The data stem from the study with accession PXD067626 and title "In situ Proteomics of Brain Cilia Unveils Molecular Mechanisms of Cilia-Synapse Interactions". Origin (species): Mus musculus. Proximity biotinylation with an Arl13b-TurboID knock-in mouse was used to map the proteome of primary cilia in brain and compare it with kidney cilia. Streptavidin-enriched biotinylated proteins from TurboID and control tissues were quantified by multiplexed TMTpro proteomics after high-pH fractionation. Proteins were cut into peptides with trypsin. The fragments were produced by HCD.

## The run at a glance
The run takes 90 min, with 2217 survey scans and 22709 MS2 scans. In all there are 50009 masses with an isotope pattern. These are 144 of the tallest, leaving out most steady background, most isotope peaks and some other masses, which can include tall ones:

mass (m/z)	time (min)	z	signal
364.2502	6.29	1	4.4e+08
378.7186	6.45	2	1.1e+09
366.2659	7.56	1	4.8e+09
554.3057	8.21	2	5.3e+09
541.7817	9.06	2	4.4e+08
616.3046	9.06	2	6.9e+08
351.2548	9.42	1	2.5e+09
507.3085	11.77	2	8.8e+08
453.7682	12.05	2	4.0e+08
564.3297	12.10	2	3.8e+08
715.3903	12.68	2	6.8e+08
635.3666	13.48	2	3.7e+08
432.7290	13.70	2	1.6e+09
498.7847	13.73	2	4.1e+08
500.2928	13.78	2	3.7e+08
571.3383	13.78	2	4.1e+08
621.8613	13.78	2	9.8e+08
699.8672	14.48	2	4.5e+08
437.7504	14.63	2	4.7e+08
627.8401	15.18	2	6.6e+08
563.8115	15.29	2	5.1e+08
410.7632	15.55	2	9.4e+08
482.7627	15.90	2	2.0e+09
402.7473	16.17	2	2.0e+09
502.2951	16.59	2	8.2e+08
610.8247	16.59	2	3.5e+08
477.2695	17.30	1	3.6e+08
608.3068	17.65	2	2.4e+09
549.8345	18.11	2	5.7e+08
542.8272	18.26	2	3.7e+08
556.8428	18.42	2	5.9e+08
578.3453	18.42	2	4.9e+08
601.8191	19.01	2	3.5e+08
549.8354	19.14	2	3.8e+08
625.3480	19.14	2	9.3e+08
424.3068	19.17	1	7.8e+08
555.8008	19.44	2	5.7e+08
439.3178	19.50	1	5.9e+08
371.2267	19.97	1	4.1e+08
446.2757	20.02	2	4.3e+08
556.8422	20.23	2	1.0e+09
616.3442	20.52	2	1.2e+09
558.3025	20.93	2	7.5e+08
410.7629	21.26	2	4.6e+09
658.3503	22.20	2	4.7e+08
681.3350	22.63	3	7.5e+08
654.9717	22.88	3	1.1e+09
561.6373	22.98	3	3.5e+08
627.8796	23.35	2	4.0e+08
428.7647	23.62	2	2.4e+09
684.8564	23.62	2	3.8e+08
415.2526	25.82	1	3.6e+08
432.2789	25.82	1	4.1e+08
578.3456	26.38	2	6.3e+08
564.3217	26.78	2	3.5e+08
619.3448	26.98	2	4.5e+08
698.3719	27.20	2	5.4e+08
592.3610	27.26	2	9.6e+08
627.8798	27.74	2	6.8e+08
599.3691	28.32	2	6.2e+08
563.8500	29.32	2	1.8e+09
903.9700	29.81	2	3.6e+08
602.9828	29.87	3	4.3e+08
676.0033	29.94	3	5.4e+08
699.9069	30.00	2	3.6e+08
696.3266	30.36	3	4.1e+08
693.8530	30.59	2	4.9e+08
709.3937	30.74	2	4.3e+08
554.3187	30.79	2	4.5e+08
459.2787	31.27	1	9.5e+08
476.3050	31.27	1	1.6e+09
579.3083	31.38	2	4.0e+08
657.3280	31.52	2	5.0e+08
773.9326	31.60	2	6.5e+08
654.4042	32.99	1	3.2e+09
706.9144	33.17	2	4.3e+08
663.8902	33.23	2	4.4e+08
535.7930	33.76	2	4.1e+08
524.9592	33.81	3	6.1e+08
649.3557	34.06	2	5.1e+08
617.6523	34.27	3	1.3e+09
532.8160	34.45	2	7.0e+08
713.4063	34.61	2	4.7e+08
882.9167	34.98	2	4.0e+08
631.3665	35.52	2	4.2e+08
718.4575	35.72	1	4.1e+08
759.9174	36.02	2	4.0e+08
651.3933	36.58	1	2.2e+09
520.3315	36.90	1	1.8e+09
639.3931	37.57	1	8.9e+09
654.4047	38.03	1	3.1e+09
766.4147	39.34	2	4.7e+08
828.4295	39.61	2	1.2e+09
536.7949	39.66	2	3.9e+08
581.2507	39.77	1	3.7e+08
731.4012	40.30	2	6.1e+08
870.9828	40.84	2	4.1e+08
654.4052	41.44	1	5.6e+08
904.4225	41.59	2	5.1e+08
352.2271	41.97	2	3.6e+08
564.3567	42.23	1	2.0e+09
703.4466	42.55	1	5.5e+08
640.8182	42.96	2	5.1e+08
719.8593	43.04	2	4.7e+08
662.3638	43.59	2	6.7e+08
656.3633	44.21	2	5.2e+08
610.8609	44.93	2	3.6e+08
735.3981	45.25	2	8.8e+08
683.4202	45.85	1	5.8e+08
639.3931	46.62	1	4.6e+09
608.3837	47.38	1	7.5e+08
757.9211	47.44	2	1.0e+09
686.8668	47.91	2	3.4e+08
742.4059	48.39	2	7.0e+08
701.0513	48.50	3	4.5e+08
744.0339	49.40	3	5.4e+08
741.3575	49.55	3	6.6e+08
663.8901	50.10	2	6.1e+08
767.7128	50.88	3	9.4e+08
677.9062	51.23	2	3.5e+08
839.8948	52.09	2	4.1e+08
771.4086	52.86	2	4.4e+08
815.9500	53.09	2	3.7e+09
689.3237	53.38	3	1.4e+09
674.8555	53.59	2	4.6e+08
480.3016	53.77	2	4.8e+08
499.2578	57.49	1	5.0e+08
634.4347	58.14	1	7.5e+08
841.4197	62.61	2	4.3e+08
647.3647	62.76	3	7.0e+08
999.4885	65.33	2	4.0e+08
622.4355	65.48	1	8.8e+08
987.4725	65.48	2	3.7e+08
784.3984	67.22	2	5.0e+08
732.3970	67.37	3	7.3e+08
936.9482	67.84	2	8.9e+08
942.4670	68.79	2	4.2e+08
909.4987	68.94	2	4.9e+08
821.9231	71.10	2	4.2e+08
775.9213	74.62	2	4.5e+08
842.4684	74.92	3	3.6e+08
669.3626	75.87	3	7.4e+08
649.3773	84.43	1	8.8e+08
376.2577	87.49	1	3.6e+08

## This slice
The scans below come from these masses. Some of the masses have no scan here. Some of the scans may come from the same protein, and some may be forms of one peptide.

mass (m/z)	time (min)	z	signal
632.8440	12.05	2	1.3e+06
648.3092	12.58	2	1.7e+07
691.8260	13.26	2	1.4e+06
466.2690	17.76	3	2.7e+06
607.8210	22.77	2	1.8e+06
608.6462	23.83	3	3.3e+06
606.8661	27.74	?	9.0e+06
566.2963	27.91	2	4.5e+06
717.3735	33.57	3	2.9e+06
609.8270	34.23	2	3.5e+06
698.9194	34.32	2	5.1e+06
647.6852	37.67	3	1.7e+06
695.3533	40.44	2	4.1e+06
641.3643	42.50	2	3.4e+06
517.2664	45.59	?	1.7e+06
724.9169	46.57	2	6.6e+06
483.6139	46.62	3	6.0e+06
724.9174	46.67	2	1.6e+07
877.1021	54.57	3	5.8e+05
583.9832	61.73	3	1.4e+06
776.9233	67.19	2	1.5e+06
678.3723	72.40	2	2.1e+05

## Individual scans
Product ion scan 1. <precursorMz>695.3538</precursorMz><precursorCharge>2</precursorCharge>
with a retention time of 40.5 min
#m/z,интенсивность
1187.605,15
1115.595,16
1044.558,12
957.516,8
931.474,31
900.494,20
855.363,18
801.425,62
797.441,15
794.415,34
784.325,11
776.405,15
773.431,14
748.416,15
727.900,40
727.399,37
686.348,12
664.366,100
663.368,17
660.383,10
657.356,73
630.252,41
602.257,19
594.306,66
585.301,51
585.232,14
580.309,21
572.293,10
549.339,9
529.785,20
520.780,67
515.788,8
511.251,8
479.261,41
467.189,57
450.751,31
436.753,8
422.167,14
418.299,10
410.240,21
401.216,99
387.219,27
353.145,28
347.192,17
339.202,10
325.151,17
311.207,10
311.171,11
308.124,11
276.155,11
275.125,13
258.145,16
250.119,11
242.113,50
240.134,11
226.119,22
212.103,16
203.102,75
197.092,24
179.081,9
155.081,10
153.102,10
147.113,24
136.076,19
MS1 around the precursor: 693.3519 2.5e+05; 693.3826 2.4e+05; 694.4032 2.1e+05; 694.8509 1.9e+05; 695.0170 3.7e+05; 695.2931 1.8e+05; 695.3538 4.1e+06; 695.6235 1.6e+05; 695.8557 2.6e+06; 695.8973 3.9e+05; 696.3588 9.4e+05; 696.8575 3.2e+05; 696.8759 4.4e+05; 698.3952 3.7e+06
Interpreted peaks: y2 = 203.102, internal VGT-H2O = 240.134, internal VGT = 258.145, b1 = 418.299, b5^2 = 450.751, b6^2 = 479.261, b7-H2O^2 = 520.780, b7^2 = 529.785, b2 = 549.339, b8-H2O^2 = 585.301, b8^2 = 594.306, b3 = 664.366, prec-H2O^2 = 686.348, a4 = 773.431, b4 = 801.425, b5 = 900.494, b6 = 957.516, b8 = 1187.605
Call: [TMTpro]-LMDHVGTEPS
Confidence: 0.99
From: Dolichyl-diphosphooligosaccharide--protein glycosyltransferase subunit 2 (Rpn2, Q9DBG6)

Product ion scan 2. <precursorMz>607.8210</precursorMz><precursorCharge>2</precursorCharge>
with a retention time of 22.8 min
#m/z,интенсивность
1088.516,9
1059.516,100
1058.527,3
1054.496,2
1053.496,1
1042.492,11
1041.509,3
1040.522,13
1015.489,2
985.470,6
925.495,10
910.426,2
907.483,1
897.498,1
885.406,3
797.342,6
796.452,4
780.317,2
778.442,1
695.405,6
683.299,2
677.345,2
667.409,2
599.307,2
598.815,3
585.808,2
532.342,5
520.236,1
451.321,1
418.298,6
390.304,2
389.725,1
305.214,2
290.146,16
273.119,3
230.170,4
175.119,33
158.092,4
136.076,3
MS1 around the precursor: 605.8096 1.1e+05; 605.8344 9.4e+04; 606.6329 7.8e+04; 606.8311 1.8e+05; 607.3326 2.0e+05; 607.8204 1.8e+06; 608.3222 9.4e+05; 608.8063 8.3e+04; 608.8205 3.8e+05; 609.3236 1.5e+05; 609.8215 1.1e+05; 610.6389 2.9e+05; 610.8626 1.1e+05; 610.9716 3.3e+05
Interpreted peaks: imm Y = 136.076, y1-NH3 = 158.092, y1 = 175.119, y2-NH3 = 273.119, y2 = 290.146, whole tag = 305.214, a1 = 390.304, b1 = 418.298, y4 = 520.236, b2 = 532.342, prec-H2O^2 = 598.815, prec-NH3^2 = 599.307, a3 = 667.409, y5 = 683.299, b3 = 695.405, b4-H2O = 778.442, y6-NH3 = 780.317, b4 = 796.452, y6 = 797.342, a5 = 897.498, b5-H2O = 907.483, b5 = 925.495, b6 = 1040.522
Call: [TMTpro]-INYTEDR
Confidence: 0.99
From: Glucose-6-phosphate isomerase (Gpi, P06745) (or a close relative)

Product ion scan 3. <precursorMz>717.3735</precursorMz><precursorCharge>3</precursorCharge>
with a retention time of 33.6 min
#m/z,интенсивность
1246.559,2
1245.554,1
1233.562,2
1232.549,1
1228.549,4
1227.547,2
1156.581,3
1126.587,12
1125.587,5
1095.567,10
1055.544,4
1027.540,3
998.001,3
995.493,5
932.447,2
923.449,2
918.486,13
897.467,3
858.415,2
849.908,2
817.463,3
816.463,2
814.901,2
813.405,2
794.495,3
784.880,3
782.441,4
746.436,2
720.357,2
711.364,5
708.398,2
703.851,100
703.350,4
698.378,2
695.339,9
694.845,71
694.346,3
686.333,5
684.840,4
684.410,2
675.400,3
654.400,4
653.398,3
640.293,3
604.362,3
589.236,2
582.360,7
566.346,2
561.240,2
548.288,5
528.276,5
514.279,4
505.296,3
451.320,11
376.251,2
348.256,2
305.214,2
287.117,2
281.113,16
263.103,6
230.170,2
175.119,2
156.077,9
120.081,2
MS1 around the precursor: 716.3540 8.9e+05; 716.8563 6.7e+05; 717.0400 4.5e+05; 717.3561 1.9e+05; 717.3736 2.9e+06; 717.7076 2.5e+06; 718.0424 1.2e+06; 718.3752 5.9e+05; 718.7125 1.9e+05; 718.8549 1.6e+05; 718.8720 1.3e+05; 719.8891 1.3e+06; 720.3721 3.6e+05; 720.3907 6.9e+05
Interpreted peaks: whole tag = 305.214, a1 = 348.256, b1 = 376.251, y1 = 451.320, b2 = 505.296, b8^2 = 528.276, y7^2 = 548.288, y2 = 582.360, b3 = 604.362, b4 = 675.400, b11^2 = 684.840, prec-H2O^3 = 711.364, b12^2 = 720.357, b5 = 746.436, y4 = 782.441, b13^2 = 784.880, y13-NH3^2 = 814.901, y5 = 897.467, b7 = 918.486, b8 = 1055.544, y7 = 1095.567
Call: [TMTpro]-AEVAAGDHPTDAEMK[TMTpro]
Confidence: 0.99
From: Peptidyl-prolyl cis-trans isomerase FKBP4 (Fkbp4, P30416)

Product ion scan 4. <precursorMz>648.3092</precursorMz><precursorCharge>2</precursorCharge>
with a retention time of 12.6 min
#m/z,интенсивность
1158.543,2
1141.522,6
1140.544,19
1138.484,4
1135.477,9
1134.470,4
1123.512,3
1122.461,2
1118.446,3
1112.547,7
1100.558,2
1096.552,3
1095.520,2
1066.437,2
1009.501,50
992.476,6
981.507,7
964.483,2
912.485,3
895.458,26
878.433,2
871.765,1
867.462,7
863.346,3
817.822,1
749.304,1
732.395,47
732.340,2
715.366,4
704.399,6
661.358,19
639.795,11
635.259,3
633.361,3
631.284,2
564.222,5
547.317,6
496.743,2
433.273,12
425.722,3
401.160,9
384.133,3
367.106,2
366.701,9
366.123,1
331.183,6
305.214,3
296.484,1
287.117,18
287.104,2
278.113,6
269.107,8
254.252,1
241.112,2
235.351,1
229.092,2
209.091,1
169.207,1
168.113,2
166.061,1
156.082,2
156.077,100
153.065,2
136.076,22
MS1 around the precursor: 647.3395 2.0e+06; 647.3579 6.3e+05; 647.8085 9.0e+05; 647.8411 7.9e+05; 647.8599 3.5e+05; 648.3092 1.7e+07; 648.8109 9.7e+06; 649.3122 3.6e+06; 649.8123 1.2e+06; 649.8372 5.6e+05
Interpreted peaks: imm Y = 136.076, y1 = 156.077, internal NN = 229.092, y2-H2O = 269.107, internal YN = 278.113, y2 = 287.117, whole tag = 305.214, y3-NH3 = 384.133, y3 = 401.160, b1 = 433.273, b2 = 547.317, y4 = 564.222, a3 = 633.361, y5 = 635.259, prec-NH3^2 = 639.795, b3 = 661.358, a4 = 704.399, b4-NH3 = 715.366, b4 = 732.395, y6 = 749.304, y7 = 863.346, a5 = 867.462, b5-NH3 = 878.433, b5 = 895.458, a6 = 981.507, b6-NH3 = 992.476, b6 = 1009.501, a7 = 1112.547, b7-NH3 = 1123.512, b7 = 1140.544
Call: [TMTpro]-QNNAYNMH
Confidence: 0.99
From: Serine/threonine-protein phosphatase 2A 56 kDa regulatory subunit alpha isoform (Ppp2r5a, Q6PD03)

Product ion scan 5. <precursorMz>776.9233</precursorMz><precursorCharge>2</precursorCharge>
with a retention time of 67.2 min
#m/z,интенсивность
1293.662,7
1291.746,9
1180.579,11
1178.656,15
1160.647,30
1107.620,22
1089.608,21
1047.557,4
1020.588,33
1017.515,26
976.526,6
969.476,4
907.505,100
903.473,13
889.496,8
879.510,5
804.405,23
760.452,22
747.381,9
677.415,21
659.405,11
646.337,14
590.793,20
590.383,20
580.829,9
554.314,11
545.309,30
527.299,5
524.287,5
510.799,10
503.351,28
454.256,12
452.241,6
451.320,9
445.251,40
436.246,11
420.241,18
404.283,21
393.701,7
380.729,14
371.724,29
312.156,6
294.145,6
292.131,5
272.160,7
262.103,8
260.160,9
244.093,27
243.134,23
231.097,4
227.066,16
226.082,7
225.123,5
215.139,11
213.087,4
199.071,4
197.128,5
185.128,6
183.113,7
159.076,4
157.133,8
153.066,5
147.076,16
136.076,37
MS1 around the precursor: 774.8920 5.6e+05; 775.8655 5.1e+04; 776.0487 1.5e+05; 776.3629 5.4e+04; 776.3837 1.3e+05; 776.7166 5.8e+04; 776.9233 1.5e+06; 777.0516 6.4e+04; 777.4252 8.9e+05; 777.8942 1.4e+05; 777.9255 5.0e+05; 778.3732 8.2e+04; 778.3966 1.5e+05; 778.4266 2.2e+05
Interpreted peaks: internal AL-CO = 157.133, internal SA = 159.076, internal AL = 185.128, internal TE-H2O = 213.087, internal EL-CO = 215.139, internal EL-H2O = 225.123, internal TE = 231.097, internal EL = 243.134, y2-H2O = 244.093, y2 = 262.103, internal LSA = 272.160, b1 = 404.283, b2 = 503.351, b3 = 590.383, y6 = 646.337, b4-H2O = 659.405, b4 = 677.415, b5-H2O = 760.452, a6 = 879.510, b6-H2O = 889.496, b6 = 907.505, b7 = 1020.588, b8-H2O = 1089.608, b8 = 1107.620, b9-H2O = 1160.647, b9 = 1178.656, b10 = 1291.746
Call: [TMTpro]-VVSSTELSALEN
Confidence: 0.99
From: Threonine--tRNA ligase 2, cytoplasmic (Tars3, Q8BLY2)

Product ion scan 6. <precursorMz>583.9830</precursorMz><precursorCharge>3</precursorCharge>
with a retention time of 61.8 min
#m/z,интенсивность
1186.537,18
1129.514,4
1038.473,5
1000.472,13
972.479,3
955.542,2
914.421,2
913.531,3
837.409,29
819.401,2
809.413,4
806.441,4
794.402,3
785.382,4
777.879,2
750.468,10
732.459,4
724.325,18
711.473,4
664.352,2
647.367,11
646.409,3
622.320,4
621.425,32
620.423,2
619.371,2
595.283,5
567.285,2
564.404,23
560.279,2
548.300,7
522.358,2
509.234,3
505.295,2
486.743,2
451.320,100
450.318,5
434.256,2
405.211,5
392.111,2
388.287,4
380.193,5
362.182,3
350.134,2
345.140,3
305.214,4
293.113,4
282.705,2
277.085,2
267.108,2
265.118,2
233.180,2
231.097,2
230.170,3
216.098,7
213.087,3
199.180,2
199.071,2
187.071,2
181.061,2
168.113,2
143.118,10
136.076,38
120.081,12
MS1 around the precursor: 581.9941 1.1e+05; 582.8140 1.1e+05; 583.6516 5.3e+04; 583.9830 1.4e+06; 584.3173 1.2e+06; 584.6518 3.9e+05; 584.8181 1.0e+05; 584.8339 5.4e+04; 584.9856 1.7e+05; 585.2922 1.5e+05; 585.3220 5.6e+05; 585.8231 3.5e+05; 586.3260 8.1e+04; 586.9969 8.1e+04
Interpreted peaks: imm Y = 136.076, internal EG = 187.071, b2-NH3 = 199.071, b2 = 216.098, internal YE-CO = 265.118, internal HE = 267.108, y2^2 = 282.705, internal YE = 293.113, whole tag = 305.214, b3 = 345.140, internal YEG = 350.134, internal ELH-H2O = 362.182, internal ELH = 380.193, y1 = 451.320, y6-NH3^2 = 505.295, internal ELHE = 509.234, y2 = 564.404, a5 = 567.285, b5 = 595.283, y3 = 621.425, b6 = 724.325, y4-H2O = 732.459, y4 = 750.468, a7 = 809.413, b7-H2O = 819.401, b7 = 837.409, y5 = 913.531, a8 = 972.479, b8 = 1000.472, b9 = 1129.514, b10 = 1186.537
Call: SQELHELYEGLK[TMTpro]
Confidence: 0.99
From: Pyridoxal kinase (Pdxk, Q8K183)

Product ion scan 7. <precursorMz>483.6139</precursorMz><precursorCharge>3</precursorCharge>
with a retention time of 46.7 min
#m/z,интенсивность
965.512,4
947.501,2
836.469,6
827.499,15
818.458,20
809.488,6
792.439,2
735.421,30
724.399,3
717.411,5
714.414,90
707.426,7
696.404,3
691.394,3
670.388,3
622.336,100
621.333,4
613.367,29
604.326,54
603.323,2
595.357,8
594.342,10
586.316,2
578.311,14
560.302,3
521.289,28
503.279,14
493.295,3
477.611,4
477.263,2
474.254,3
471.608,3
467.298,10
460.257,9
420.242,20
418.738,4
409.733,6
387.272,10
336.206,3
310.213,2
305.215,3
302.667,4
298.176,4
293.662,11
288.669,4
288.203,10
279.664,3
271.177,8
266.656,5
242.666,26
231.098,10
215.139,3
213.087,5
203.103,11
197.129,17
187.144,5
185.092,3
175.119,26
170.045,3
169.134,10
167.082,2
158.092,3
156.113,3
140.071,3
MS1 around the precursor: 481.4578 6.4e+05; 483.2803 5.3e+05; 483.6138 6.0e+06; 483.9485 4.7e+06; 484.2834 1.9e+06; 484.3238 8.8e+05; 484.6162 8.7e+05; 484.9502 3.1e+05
Interpreted peaks: y1-NH3 = 158.092, internal PV-CO = 169.134, y1 = 175.119, internal TT-H2O = 185.092, internal TL-CO = 187.144, internal PV = 197.129, internal TT = 203.103, internal TE-H2O = 213.087, internal TL = 215.139, internal TE = 231.098, y4^2 = 242.666, y2-NH3 = 271.177, y2 = 288.203, whole tag = 305.215, internal PVI = 310.213, y3 = 387.272, b1 = 420.242, y4-NH3 = 467.298, prec-H2O^3 = 477.611, a2 = 493.295, b2-H2O = 503.279, b2 = 521.289, a3 = 594.342, y5-H2O = 595.357, b3-H2O = 604.326, y5 = 613.367, b3 = 622.336, y6-H2O = 696.404, a4 = 707.426, y6 = 714.414, b4-H2O = 717.411, b4 = 735.421, y7-H2O = 809.488, b5-H2O = 818.458, y7 = 827.499, b5 = 836.469, b6-H2O = 947.501, b6 = 965.512
Call: [TMTpro]-DTTLTEPVIR
Confidence: 0.99
From: Serine/threonine-protein phosphatase 2A 56 kDa regulatory subunit alpha isoform (Ppp2r5a, Q6PD03)

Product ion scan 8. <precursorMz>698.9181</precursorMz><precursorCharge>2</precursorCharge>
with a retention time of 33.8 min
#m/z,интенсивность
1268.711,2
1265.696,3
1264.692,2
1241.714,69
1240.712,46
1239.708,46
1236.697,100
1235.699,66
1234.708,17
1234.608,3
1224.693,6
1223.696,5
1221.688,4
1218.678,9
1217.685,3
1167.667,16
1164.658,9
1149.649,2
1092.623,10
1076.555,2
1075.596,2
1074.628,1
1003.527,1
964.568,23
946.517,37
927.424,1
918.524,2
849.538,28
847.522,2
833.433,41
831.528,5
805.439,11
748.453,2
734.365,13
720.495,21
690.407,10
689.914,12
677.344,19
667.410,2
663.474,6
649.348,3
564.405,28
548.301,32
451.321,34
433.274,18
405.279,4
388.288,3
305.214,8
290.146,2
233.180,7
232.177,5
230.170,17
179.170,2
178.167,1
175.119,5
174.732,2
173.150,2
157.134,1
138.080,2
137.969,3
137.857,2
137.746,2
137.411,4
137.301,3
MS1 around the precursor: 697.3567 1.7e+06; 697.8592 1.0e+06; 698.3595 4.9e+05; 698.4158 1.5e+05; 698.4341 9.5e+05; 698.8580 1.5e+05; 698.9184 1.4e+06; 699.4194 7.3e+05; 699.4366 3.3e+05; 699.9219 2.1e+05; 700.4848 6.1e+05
Interpreted peaks: whole tag = 305.214, a1 = 405.279, b1 = 433.274, y1 = 451.321, b2 = 548.301, y2 = 564.405, a3 = 649.348, y3 = 663.474, b3 = 677.344, prec-H2O^2 = 689.914, prec-NH3^2 = 690.407, y4 = 720.495, b4 = 734.365, a5 = 805.439, y5-H2O = 831.528, b5 = 833.433, y5 = 849.538, a6 = 918.524, b6 = 946.517, y6 = 964.568
Call: [TMTpro]-QDEGVLK[TMTpro]
Confidence: 0.99
From: Peptidyl-prolyl cis-trans isomerase FKBP4 (Fkbp4, P30416)

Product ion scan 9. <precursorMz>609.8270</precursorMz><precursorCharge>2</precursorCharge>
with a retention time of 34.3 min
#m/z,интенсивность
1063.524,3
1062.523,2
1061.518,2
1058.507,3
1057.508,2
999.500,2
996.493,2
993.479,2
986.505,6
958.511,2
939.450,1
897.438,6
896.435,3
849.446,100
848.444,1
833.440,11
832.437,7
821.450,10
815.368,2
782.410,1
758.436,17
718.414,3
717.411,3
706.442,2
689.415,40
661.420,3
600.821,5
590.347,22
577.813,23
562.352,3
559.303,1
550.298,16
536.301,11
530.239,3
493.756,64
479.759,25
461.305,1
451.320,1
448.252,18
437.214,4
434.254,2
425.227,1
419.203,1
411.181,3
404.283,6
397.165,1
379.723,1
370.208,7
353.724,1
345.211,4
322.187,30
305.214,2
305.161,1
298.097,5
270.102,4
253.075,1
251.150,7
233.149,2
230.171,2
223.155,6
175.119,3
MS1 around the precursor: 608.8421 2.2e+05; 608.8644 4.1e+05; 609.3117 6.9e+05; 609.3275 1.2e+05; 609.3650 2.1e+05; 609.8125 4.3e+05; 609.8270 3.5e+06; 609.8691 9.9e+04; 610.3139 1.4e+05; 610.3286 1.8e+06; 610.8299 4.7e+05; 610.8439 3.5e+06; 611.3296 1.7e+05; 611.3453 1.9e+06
Interpreted peaks: internal HI-CO = 223.155, y2 = 233.149, internal HI = 251.150, internal C[Carbamidomethyl]H-CO = 270.102, internal C[Carbamidomethyl]H = 298.097, whole tag = 305.214, y3 = 370.208, internal VC[Carbamidomethyl]H = 397.165, b1 = 404.283, internal C[Carbamidomethyl]HI = 411.181, b2 = 461.305, b6^2 = 493.756, y4 = 530.239, b7^2 = 550.298, a3 = 562.352, b3 = 590.347, prec-H2O^2 = 600.821, a4 = 661.420, b4 = 689.415, y7 = 815.368, a5 = 821.450, b5 = 849.446, a6 = 958.511, b6 = 986.505
Call: [TMTpro]-VGEVC[Carbamidomethyl]HIT
Confidence: 0.99
From: Peptidyl-prolyl cis-trans isomerase FKBP4 (Fkbp4, P30416)

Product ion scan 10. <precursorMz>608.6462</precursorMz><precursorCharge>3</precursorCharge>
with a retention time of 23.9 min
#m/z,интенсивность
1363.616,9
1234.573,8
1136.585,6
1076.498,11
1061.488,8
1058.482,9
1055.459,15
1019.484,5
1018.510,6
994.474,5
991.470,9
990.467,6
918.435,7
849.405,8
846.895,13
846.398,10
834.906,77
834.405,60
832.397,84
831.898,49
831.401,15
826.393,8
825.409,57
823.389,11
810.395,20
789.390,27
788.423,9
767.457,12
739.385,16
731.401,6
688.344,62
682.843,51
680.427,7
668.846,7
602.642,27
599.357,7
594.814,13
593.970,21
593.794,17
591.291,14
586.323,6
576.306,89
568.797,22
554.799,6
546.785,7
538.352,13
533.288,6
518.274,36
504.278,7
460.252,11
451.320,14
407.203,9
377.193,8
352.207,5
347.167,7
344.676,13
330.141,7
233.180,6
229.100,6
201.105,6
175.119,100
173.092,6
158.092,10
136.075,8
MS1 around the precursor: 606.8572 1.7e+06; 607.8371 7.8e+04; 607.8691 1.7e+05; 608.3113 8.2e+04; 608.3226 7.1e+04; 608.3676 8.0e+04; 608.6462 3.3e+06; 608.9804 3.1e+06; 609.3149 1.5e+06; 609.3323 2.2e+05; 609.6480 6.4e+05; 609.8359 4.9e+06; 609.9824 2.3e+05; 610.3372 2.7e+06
Interpreted peaks: y1-NH3 = 158.092, y1 = 175.119, internal PM-CO = 201.105, internal PM = 229.100, y3-NH3 = 330.141, y6^2 = 344.676, y3 = 347.167, y4 = 460.252, b7^2 = 518.274, b8^2 = 568.797, y5 = 591.291, prec-H2O^3 = 602.642, b10^2 = 682.843, y6 = 688.344, b4-NH3 = 731.401, b11^2 = 739.385, b5-NH3 = 788.423, y7 = 789.390, b13^2 = 825.409, y8 = 918.435, b7-NH3 = 1018.510, y9 = 1019.484, y10 = 1076.498, b8 = 1136.585, y12 = 1234.573, y13 = 1363.616
Call: [TMTpro]-REGTGTETPMIGDR
Confidence: 0.99
From: Peptidyl-prolyl cis-trans isomerase FKBP4 (Fkbp4, P30416)

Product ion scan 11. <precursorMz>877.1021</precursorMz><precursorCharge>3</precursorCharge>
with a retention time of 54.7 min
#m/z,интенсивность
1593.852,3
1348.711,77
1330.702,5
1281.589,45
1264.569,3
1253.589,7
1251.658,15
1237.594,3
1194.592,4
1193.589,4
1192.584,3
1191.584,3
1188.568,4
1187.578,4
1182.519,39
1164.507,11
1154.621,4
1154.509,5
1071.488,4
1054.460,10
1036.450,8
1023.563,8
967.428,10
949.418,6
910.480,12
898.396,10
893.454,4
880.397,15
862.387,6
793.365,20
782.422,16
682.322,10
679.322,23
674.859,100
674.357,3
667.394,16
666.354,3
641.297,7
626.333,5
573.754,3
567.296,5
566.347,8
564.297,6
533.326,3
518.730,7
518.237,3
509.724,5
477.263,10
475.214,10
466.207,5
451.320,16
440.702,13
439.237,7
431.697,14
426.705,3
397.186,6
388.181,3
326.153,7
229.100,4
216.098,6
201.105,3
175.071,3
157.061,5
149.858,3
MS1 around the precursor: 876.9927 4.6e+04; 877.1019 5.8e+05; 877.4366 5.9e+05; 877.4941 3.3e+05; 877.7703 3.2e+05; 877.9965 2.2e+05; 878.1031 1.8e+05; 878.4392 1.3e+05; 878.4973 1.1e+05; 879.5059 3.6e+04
Interpreted peaks: internal SS-H2O = 157.061, internal SS = 175.071, internal PM-CO = 201.105, internal SQ = 216.098, internal PM = 229.100, internal PPM = 326.153, internal PPML = 439.237, y1 = 451.320, b2 = 477.263, b3 = 564.297, y2 = 566.347, internal PPMLQ = 567.296, y8^2 = 626.333, y3 = 667.394, y9^2 = 674.859, b4 = 679.322, internal PPMLQD = 682.322, y4 = 782.422, b5 = 793.365, b6-H2O = 862.387, b6 = 880.397, y5-NH3 = 893.454, y5 = 910.480, b7-H2O = 949.418, b7 = 967.428, y6 = 1023.563, b8-H2O = 1036.450, b8 = 1054.460, b9-H2O = 1164.507, b9 = 1182.519, y8 = 1251.658, a10 = 1253.589, b10-NH3 = 1264.569, b10 = 1281.589, y9-H2O = 1330.702, y9 = 1348.711
Call: [TMTpro]-GDSDNSSSQVPPMLQDTDK[TMTpro]
Confidence: 0.99
From: Protein LYRIC (Mtdh, Q80WJ7)

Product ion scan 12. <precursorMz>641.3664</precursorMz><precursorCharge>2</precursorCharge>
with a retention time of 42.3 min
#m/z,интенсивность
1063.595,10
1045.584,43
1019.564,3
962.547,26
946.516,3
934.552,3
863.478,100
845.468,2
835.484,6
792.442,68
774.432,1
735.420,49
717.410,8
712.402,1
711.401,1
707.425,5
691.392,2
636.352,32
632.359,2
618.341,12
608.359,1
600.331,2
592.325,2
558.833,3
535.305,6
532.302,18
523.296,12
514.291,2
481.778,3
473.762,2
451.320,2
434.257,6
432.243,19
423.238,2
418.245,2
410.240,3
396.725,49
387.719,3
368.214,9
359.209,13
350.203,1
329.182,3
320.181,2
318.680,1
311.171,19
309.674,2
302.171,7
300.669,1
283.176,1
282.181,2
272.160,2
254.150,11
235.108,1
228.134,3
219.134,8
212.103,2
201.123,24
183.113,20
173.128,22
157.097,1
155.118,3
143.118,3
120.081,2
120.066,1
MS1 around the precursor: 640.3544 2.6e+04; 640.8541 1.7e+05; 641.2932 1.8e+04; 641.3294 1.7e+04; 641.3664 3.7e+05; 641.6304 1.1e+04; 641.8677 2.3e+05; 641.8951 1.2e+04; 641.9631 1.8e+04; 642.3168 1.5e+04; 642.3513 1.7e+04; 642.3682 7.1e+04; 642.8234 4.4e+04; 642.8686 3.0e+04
Interpreted peaks: y1 = 120.066, internal VG = 157.097, y2-H2O = 201.123, y2 = 219.134, internal VGA = 228.134, internal AVT-H2O = 254.150, internal AVT = 272.160, y3-H2O = 302.171, y3 = 320.181, internal TVGA = 329.182, b1 = 434.257, b2 = 535.305, a3 = 608.359, b3-H2O = 618.341, prec-H2O^2 = 632.359, b3 = 636.352, a4 = 707.425, b4-H2O = 717.410, b4 = 735.420, b5-H2O = 774.432, b5 = 792.442, a6 = 835.484, b6-H2O = 845.468, b6 = 863.478, a7 = 934.552, b7 = 962.547, b8-H2O = 1045.584, b8 = 1063.595
Call: [TMTpro]-ETTVGAVTVT
Confidence: 0.99
From: Transportin-3 (Tnpo3, Q6P2B1)

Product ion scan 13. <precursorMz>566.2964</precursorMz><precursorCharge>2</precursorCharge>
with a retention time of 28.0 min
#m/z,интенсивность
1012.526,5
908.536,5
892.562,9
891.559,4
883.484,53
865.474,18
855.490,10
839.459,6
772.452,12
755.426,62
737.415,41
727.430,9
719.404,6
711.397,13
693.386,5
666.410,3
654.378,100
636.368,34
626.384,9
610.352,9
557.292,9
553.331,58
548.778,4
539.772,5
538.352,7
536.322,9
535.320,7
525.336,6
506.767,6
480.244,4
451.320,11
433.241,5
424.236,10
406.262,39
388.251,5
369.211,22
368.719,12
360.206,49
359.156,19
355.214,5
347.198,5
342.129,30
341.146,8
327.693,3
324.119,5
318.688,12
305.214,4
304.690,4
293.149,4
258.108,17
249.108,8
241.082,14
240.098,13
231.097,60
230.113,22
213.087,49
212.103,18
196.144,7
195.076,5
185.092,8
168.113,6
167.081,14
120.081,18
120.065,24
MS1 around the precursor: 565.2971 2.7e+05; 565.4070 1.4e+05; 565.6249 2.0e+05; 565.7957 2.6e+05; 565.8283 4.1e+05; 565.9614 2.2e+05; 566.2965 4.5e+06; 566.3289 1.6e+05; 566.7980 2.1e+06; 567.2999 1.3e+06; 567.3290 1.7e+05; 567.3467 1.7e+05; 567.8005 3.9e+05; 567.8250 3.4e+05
Interpreted peaks: y1 = 120.065, imm F = 120.081, internal TQ-H2O = 212.103, internal TQ = 230.113, y2-H2O = 231.097, internal QE-H2O = 240.098, y2 = 249.108, internal QE = 258.108, whole tag = 305.214, y3-H2O = 359.156, b1 = 406.262, a2 = 525.336, b2-H2O = 535.320, b2 = 553.331, prec-H2O^2 = 557.292, a3 = 626.384, b3-H2O = 636.368, b3 = 654.378, a4 = 727.430, b4-H2O = 737.415, b4 = 755.426, a5 = 855.490, b5-H2O = 865.474, b5 = 883.484, b6 = 1012.526
Call: [TMTpro]-TFTTQET
Confidence: 0.99
From: Glucose-6-phosphate isomerase (Gpi, P06745)

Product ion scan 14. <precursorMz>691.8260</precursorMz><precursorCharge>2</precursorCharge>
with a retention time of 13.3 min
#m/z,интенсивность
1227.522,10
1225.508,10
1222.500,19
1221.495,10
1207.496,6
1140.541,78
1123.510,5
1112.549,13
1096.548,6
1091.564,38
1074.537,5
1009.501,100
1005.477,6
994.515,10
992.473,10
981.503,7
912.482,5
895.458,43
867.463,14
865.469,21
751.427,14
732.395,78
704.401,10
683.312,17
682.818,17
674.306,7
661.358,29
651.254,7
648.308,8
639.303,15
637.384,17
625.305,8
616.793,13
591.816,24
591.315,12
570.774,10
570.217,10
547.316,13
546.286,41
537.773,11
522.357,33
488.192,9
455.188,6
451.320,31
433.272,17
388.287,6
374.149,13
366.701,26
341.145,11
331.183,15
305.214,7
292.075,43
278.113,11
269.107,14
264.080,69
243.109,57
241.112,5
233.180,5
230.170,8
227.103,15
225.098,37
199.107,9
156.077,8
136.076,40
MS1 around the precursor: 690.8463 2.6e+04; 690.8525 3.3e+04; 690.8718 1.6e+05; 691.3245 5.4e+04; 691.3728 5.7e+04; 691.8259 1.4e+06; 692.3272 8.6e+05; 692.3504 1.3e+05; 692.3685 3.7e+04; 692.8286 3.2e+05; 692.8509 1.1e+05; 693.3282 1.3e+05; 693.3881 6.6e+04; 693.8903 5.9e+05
Relative to scan 4, this peptide measures about 87.03 Da heavier. Recurring here: that scan's b1, b2, b3, b4, b5, b6 and b7. Shifted by that mass: that scan's y1 to 243.109 (y2 here), y2 to 374.149 (y3 here), y3 to 488.192 (y4 here), y4 to 651.254 (y5 here).
Interpreted peaks: imm Y = 136.076, y2-H2O = 225.098, internal MH-CO = 241.112, y2 = 243.109, internal MH = 269.107, internal YN = 278.113, whole tag = 305.214, y3 = 374.149, b1 = 433.272, y4 = 488.192, b2 = 547.316, b8^2 = 639.303, y5 = 651.254, b3 = 661.358, prec-H2O^2 = 682.818, prec-NH3^2 = 683.312, a4 = 704.401, b4 = 732.395, a5 = 867.463, b5 = 895.458, a6 = 981.503, b6-NH3 = 992.473, b6 = 1009.501, a7 = 1112.549, b7-NH3 = 1123.510, b7 = 1140.541
Call: [TMTpro]-QNNAYNMHS
Confidence: 0.99
From: Serine/threonine-protein phosphatase 2A 56 kDa regulatory subunit alpha isoform (Ppp2r5a, Q6PD03)

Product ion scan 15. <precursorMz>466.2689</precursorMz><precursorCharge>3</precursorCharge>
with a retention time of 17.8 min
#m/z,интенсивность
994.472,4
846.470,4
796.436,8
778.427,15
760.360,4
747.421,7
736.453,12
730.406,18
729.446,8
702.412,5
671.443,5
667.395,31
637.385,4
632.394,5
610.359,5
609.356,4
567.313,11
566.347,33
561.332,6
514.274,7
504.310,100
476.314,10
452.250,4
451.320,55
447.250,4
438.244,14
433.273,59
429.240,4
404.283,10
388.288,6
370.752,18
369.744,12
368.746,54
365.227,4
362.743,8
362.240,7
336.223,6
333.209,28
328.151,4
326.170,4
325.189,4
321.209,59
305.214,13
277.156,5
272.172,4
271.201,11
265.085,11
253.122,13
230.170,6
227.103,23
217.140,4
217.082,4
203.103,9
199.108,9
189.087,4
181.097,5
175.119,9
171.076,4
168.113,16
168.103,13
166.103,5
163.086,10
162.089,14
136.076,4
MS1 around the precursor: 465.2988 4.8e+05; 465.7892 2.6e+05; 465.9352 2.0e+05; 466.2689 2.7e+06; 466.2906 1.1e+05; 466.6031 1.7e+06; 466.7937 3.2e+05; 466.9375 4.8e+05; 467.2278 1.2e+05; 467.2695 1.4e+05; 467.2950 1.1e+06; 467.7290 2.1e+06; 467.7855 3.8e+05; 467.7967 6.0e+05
Interpreted peaks: whole tag = 305.214, internal PET = 328.151, b1 = 433.273, y5-H2O^2 = 438.244, y5^2 = 447.250, y1 = 451.320, a2 = 476.314, b2 = 504.310, y2 = 566.347, y3 = 667.395, a4 = 702.412, b4 = 730.406, y4-H2O = 778.427, y4 = 796.436
Call: [TMTpro]-QAPETDK[TMTpro]
Confidence: 0.99
From: Protein LYRIC (Mtdh, Q80WJ7)

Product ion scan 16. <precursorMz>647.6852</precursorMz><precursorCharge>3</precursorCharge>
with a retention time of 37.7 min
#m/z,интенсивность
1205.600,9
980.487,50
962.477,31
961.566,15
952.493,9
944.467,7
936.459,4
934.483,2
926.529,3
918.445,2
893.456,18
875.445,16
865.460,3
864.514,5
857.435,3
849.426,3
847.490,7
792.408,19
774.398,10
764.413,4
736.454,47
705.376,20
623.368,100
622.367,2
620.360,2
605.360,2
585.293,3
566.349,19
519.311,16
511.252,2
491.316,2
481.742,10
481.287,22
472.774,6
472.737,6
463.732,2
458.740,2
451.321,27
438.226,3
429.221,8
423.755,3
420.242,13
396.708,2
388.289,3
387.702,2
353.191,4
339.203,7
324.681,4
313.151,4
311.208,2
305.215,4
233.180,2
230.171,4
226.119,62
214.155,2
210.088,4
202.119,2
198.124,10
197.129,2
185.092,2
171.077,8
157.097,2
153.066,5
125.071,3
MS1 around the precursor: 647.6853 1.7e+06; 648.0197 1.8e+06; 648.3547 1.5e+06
Interpreted peaks: internal SP-CO = 157.097, internal SP = 185.092, internal PQ-CO = 198.124, internal PQ = 226.119, whole tag = 305.215, internal SPQ = 313.151, internal PQI = 339.203, b1 = 420.242, y5-H2O^2 = 423.755, y1 = 451.321, y6-NH3^2 = 472.774, y6^2 = 481.287, a2 = 491.316, internal PQIGD = 511.252, b2 = 519.311, y2 = 566.349, y3-H2O = 605.360, a3 = 620.360, y3 = 623.368, b4 = 705.376, y4 = 736.454, a5 = 764.413, b5-H2O = 774.398, b5 = 792.408, y5-NH3 = 847.490, y5 = 864.514, a6 = 865.460, b6-H2O = 875.445, b6 = 893.456, a7 = 952.493, y6 = 961.566, b7-H2O = 962.477, b7 = 980.487, b9 = 1205.600
Call: [TMTpro]-DVEGSTSPQIGDK[TMTpro]
Confidence: 0.99
From: Cold shock domain-containing protein E1 (Csde1, Q91W50)

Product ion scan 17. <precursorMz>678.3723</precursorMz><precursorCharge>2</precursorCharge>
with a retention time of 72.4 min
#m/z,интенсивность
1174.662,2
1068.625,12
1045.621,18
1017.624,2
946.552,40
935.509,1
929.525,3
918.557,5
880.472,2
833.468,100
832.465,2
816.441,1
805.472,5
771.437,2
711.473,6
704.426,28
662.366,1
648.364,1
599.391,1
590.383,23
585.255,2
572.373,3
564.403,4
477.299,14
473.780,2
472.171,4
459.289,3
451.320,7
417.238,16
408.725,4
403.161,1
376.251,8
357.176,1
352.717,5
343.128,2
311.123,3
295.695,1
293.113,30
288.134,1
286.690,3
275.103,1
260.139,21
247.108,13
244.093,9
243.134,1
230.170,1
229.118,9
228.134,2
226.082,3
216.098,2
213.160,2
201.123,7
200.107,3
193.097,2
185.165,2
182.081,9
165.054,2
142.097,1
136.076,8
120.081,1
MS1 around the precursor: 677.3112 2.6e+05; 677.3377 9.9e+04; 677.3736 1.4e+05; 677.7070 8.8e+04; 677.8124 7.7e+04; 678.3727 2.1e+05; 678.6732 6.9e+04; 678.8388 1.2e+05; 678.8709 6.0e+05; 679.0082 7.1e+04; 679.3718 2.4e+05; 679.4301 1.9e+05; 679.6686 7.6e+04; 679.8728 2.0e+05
Interpreted peaks: imm Y = 136.076, y1 = 182.081, internal LV-CO = 185.165, internal VE-CO = 201.123, internal LV = 213.160, internal NE-CO = 216.098, internal NE-H2O = 226.082, internal LN = 228.134, internal VE = 229.118, internal EL = 243.134, internal NE = 244.093, y2-H2O = 293.113, y2 = 311.123, internal LNE = 357.176, b1 = 376.251, b2-H2O = 459.289, b2 = 477.299, b3-H2O = 572.373, b3 = 590.383, b4 = 704.426, a5 = 805.472, b5-NH3 = 816.441, b5 = 833.468, a6 = 918.557, b6-NH3 = 929.525, b6 = 946.552, a7 = 1017.624, b7 = 1045.621, b8 = 1174.662
Call: [TMTpro]-ATLNELVEY
Confidence: 0.99
From: Serine/threonine-protein phosphatase 2A 56 kDa regulatory subunit alpha isoform (Ppp2r5a, Q6PD03)

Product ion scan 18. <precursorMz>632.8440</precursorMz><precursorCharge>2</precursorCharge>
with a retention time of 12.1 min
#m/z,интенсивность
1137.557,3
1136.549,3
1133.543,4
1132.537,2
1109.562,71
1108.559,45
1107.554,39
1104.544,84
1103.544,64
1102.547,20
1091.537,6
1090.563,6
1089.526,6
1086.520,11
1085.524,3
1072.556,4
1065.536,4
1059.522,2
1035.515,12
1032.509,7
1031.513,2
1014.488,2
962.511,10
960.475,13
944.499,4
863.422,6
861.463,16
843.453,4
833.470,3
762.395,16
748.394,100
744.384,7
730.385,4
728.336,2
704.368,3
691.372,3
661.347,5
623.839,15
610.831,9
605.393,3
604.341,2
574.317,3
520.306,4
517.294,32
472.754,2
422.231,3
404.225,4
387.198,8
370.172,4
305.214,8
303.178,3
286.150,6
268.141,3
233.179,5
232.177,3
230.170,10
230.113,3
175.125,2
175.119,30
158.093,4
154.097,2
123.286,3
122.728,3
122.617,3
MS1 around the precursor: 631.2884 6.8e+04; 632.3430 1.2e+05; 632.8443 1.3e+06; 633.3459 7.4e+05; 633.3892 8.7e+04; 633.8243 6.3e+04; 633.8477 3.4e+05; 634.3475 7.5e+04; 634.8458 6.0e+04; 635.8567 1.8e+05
Interpreted peaks: y1-NH3 = 158.093, y1 = 175.119, y2-NH3 = 286.150, y2 = 303.178, whole tag = 305.214, y3-NH3 = 387.198, y3 = 404.225, b2 = 517.294, b3 = 574.317, y5 = 604.341, prec-H2O^2 = 623.839, b4 = 661.347, y6 = 691.372, y7-H2O = 730.385, b5-H2O = 744.384, y7 = 748.394, b5 = 762.395, a6 = 833.470, b6-H2O = 843.453, b6 = 861.463, y8 = 863.422, b7-H2O = 944.499, b7 = 962.511, b8-H2O = 1072.556, b8 = 1090.563
Call: [TMTpro]-PDGSTVTQR
Confidence: 0.99
From: Pyridoxal kinase (Pdxk, Q8K183)

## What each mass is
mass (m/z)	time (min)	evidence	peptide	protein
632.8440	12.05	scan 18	[TMTpro]-PDGSTVTQR	Pdxk
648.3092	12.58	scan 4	[TMTpro]-QNNAYNMH	Ppp2r5a
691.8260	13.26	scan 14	[TMTpro]-QNNAYNMHS	Ppp2r5a
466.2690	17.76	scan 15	[TMTpro]-QAPETDK[TMTpro]	Mtdh
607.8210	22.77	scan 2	[TMTpro]-INYTEDR	Gpi (or a close relative)
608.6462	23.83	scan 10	[TMTpro]-REGTGTETPMIGDR	Fkbp4
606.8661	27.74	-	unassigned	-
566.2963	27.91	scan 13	[TMTpro]-TFTTQET	Gpi
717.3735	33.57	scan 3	[TMTpro]-AEVAAGDHPTDAEMK[TMTpro]	Fkbp4
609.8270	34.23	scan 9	[TMTpro]-VGEVC[Carbamidomethyl]HIT	Fkbp4
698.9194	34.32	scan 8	[TMTpro]-QDEGVLK[TMTpro]	Fkbp4
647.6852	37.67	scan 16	[TMTpro]-DVEGSTSPQIGDK[TMTpro]	Csde1
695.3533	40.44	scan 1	[TMTpro]-LMDHVGTEPS	Rpn2
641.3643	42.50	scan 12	[TMTpro]-ETTVGAVTVT	Tnpo3
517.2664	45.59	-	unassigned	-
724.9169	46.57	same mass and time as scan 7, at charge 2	[TMTpro]-DTTLTEPVIR	Ppp2r5a
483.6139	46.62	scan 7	[TMTpro]-DTTLTEPVIR	Ppp2r5a
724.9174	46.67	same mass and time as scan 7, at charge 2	[TMTpro]-DTTLTEPVIR	Ppp2r5a
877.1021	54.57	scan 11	[TMTpro]-GDSDNSSSQVPPMLQDTDK[TMTpro]	Mtdh
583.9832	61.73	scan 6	SQELHELYEGLK[TMTpro]	Pdxk
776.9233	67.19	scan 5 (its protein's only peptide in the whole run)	[TMTpro]-VVSSTELSALEN	Tars3 (rests on one peptide)
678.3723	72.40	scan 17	[TMTpro]-ATLNELVEY	Ppp2r5a

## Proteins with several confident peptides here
- Scans 2 and 13: 2 peptides of Glucose-6-phosphate isomerase (Gpi, P06745). These scans cover residues 90-96 and 212-218 of its 558 residues. 1 of the peptides could also come from a close relative.
- Scans 3, 8, 9 and 10: 4 peptides of Peptidyl-prolyl cis-trans isomerase FKBP4 (Fkbp4, P30416). These scans cover residues 29-35, 39-52, 99-106 and 427-441 of its 458 residues.
- Scans 4, 7, 14 and 17: 4 peptides of Serine/threonine-protein phosphatase 2A 56 kDa regulatory subunit alpha isoform (Ppp2r5a, Q6PD03). These scans cover residues 99-107, 303-312 and 470-478 of its 486 residues.
- Scans 6 and 18: 2 peptides of Pyridoxal kinase (Pdxk, Q8K183). These scans cover residues 59-70 and 210-218 of its 312 residues.
- Scans 11 and 15: 2 peptides of Protein LYRIC (Mtdh, Q80WJ7). These scans cover residues 150-156 and 524-542 of its 579 residues.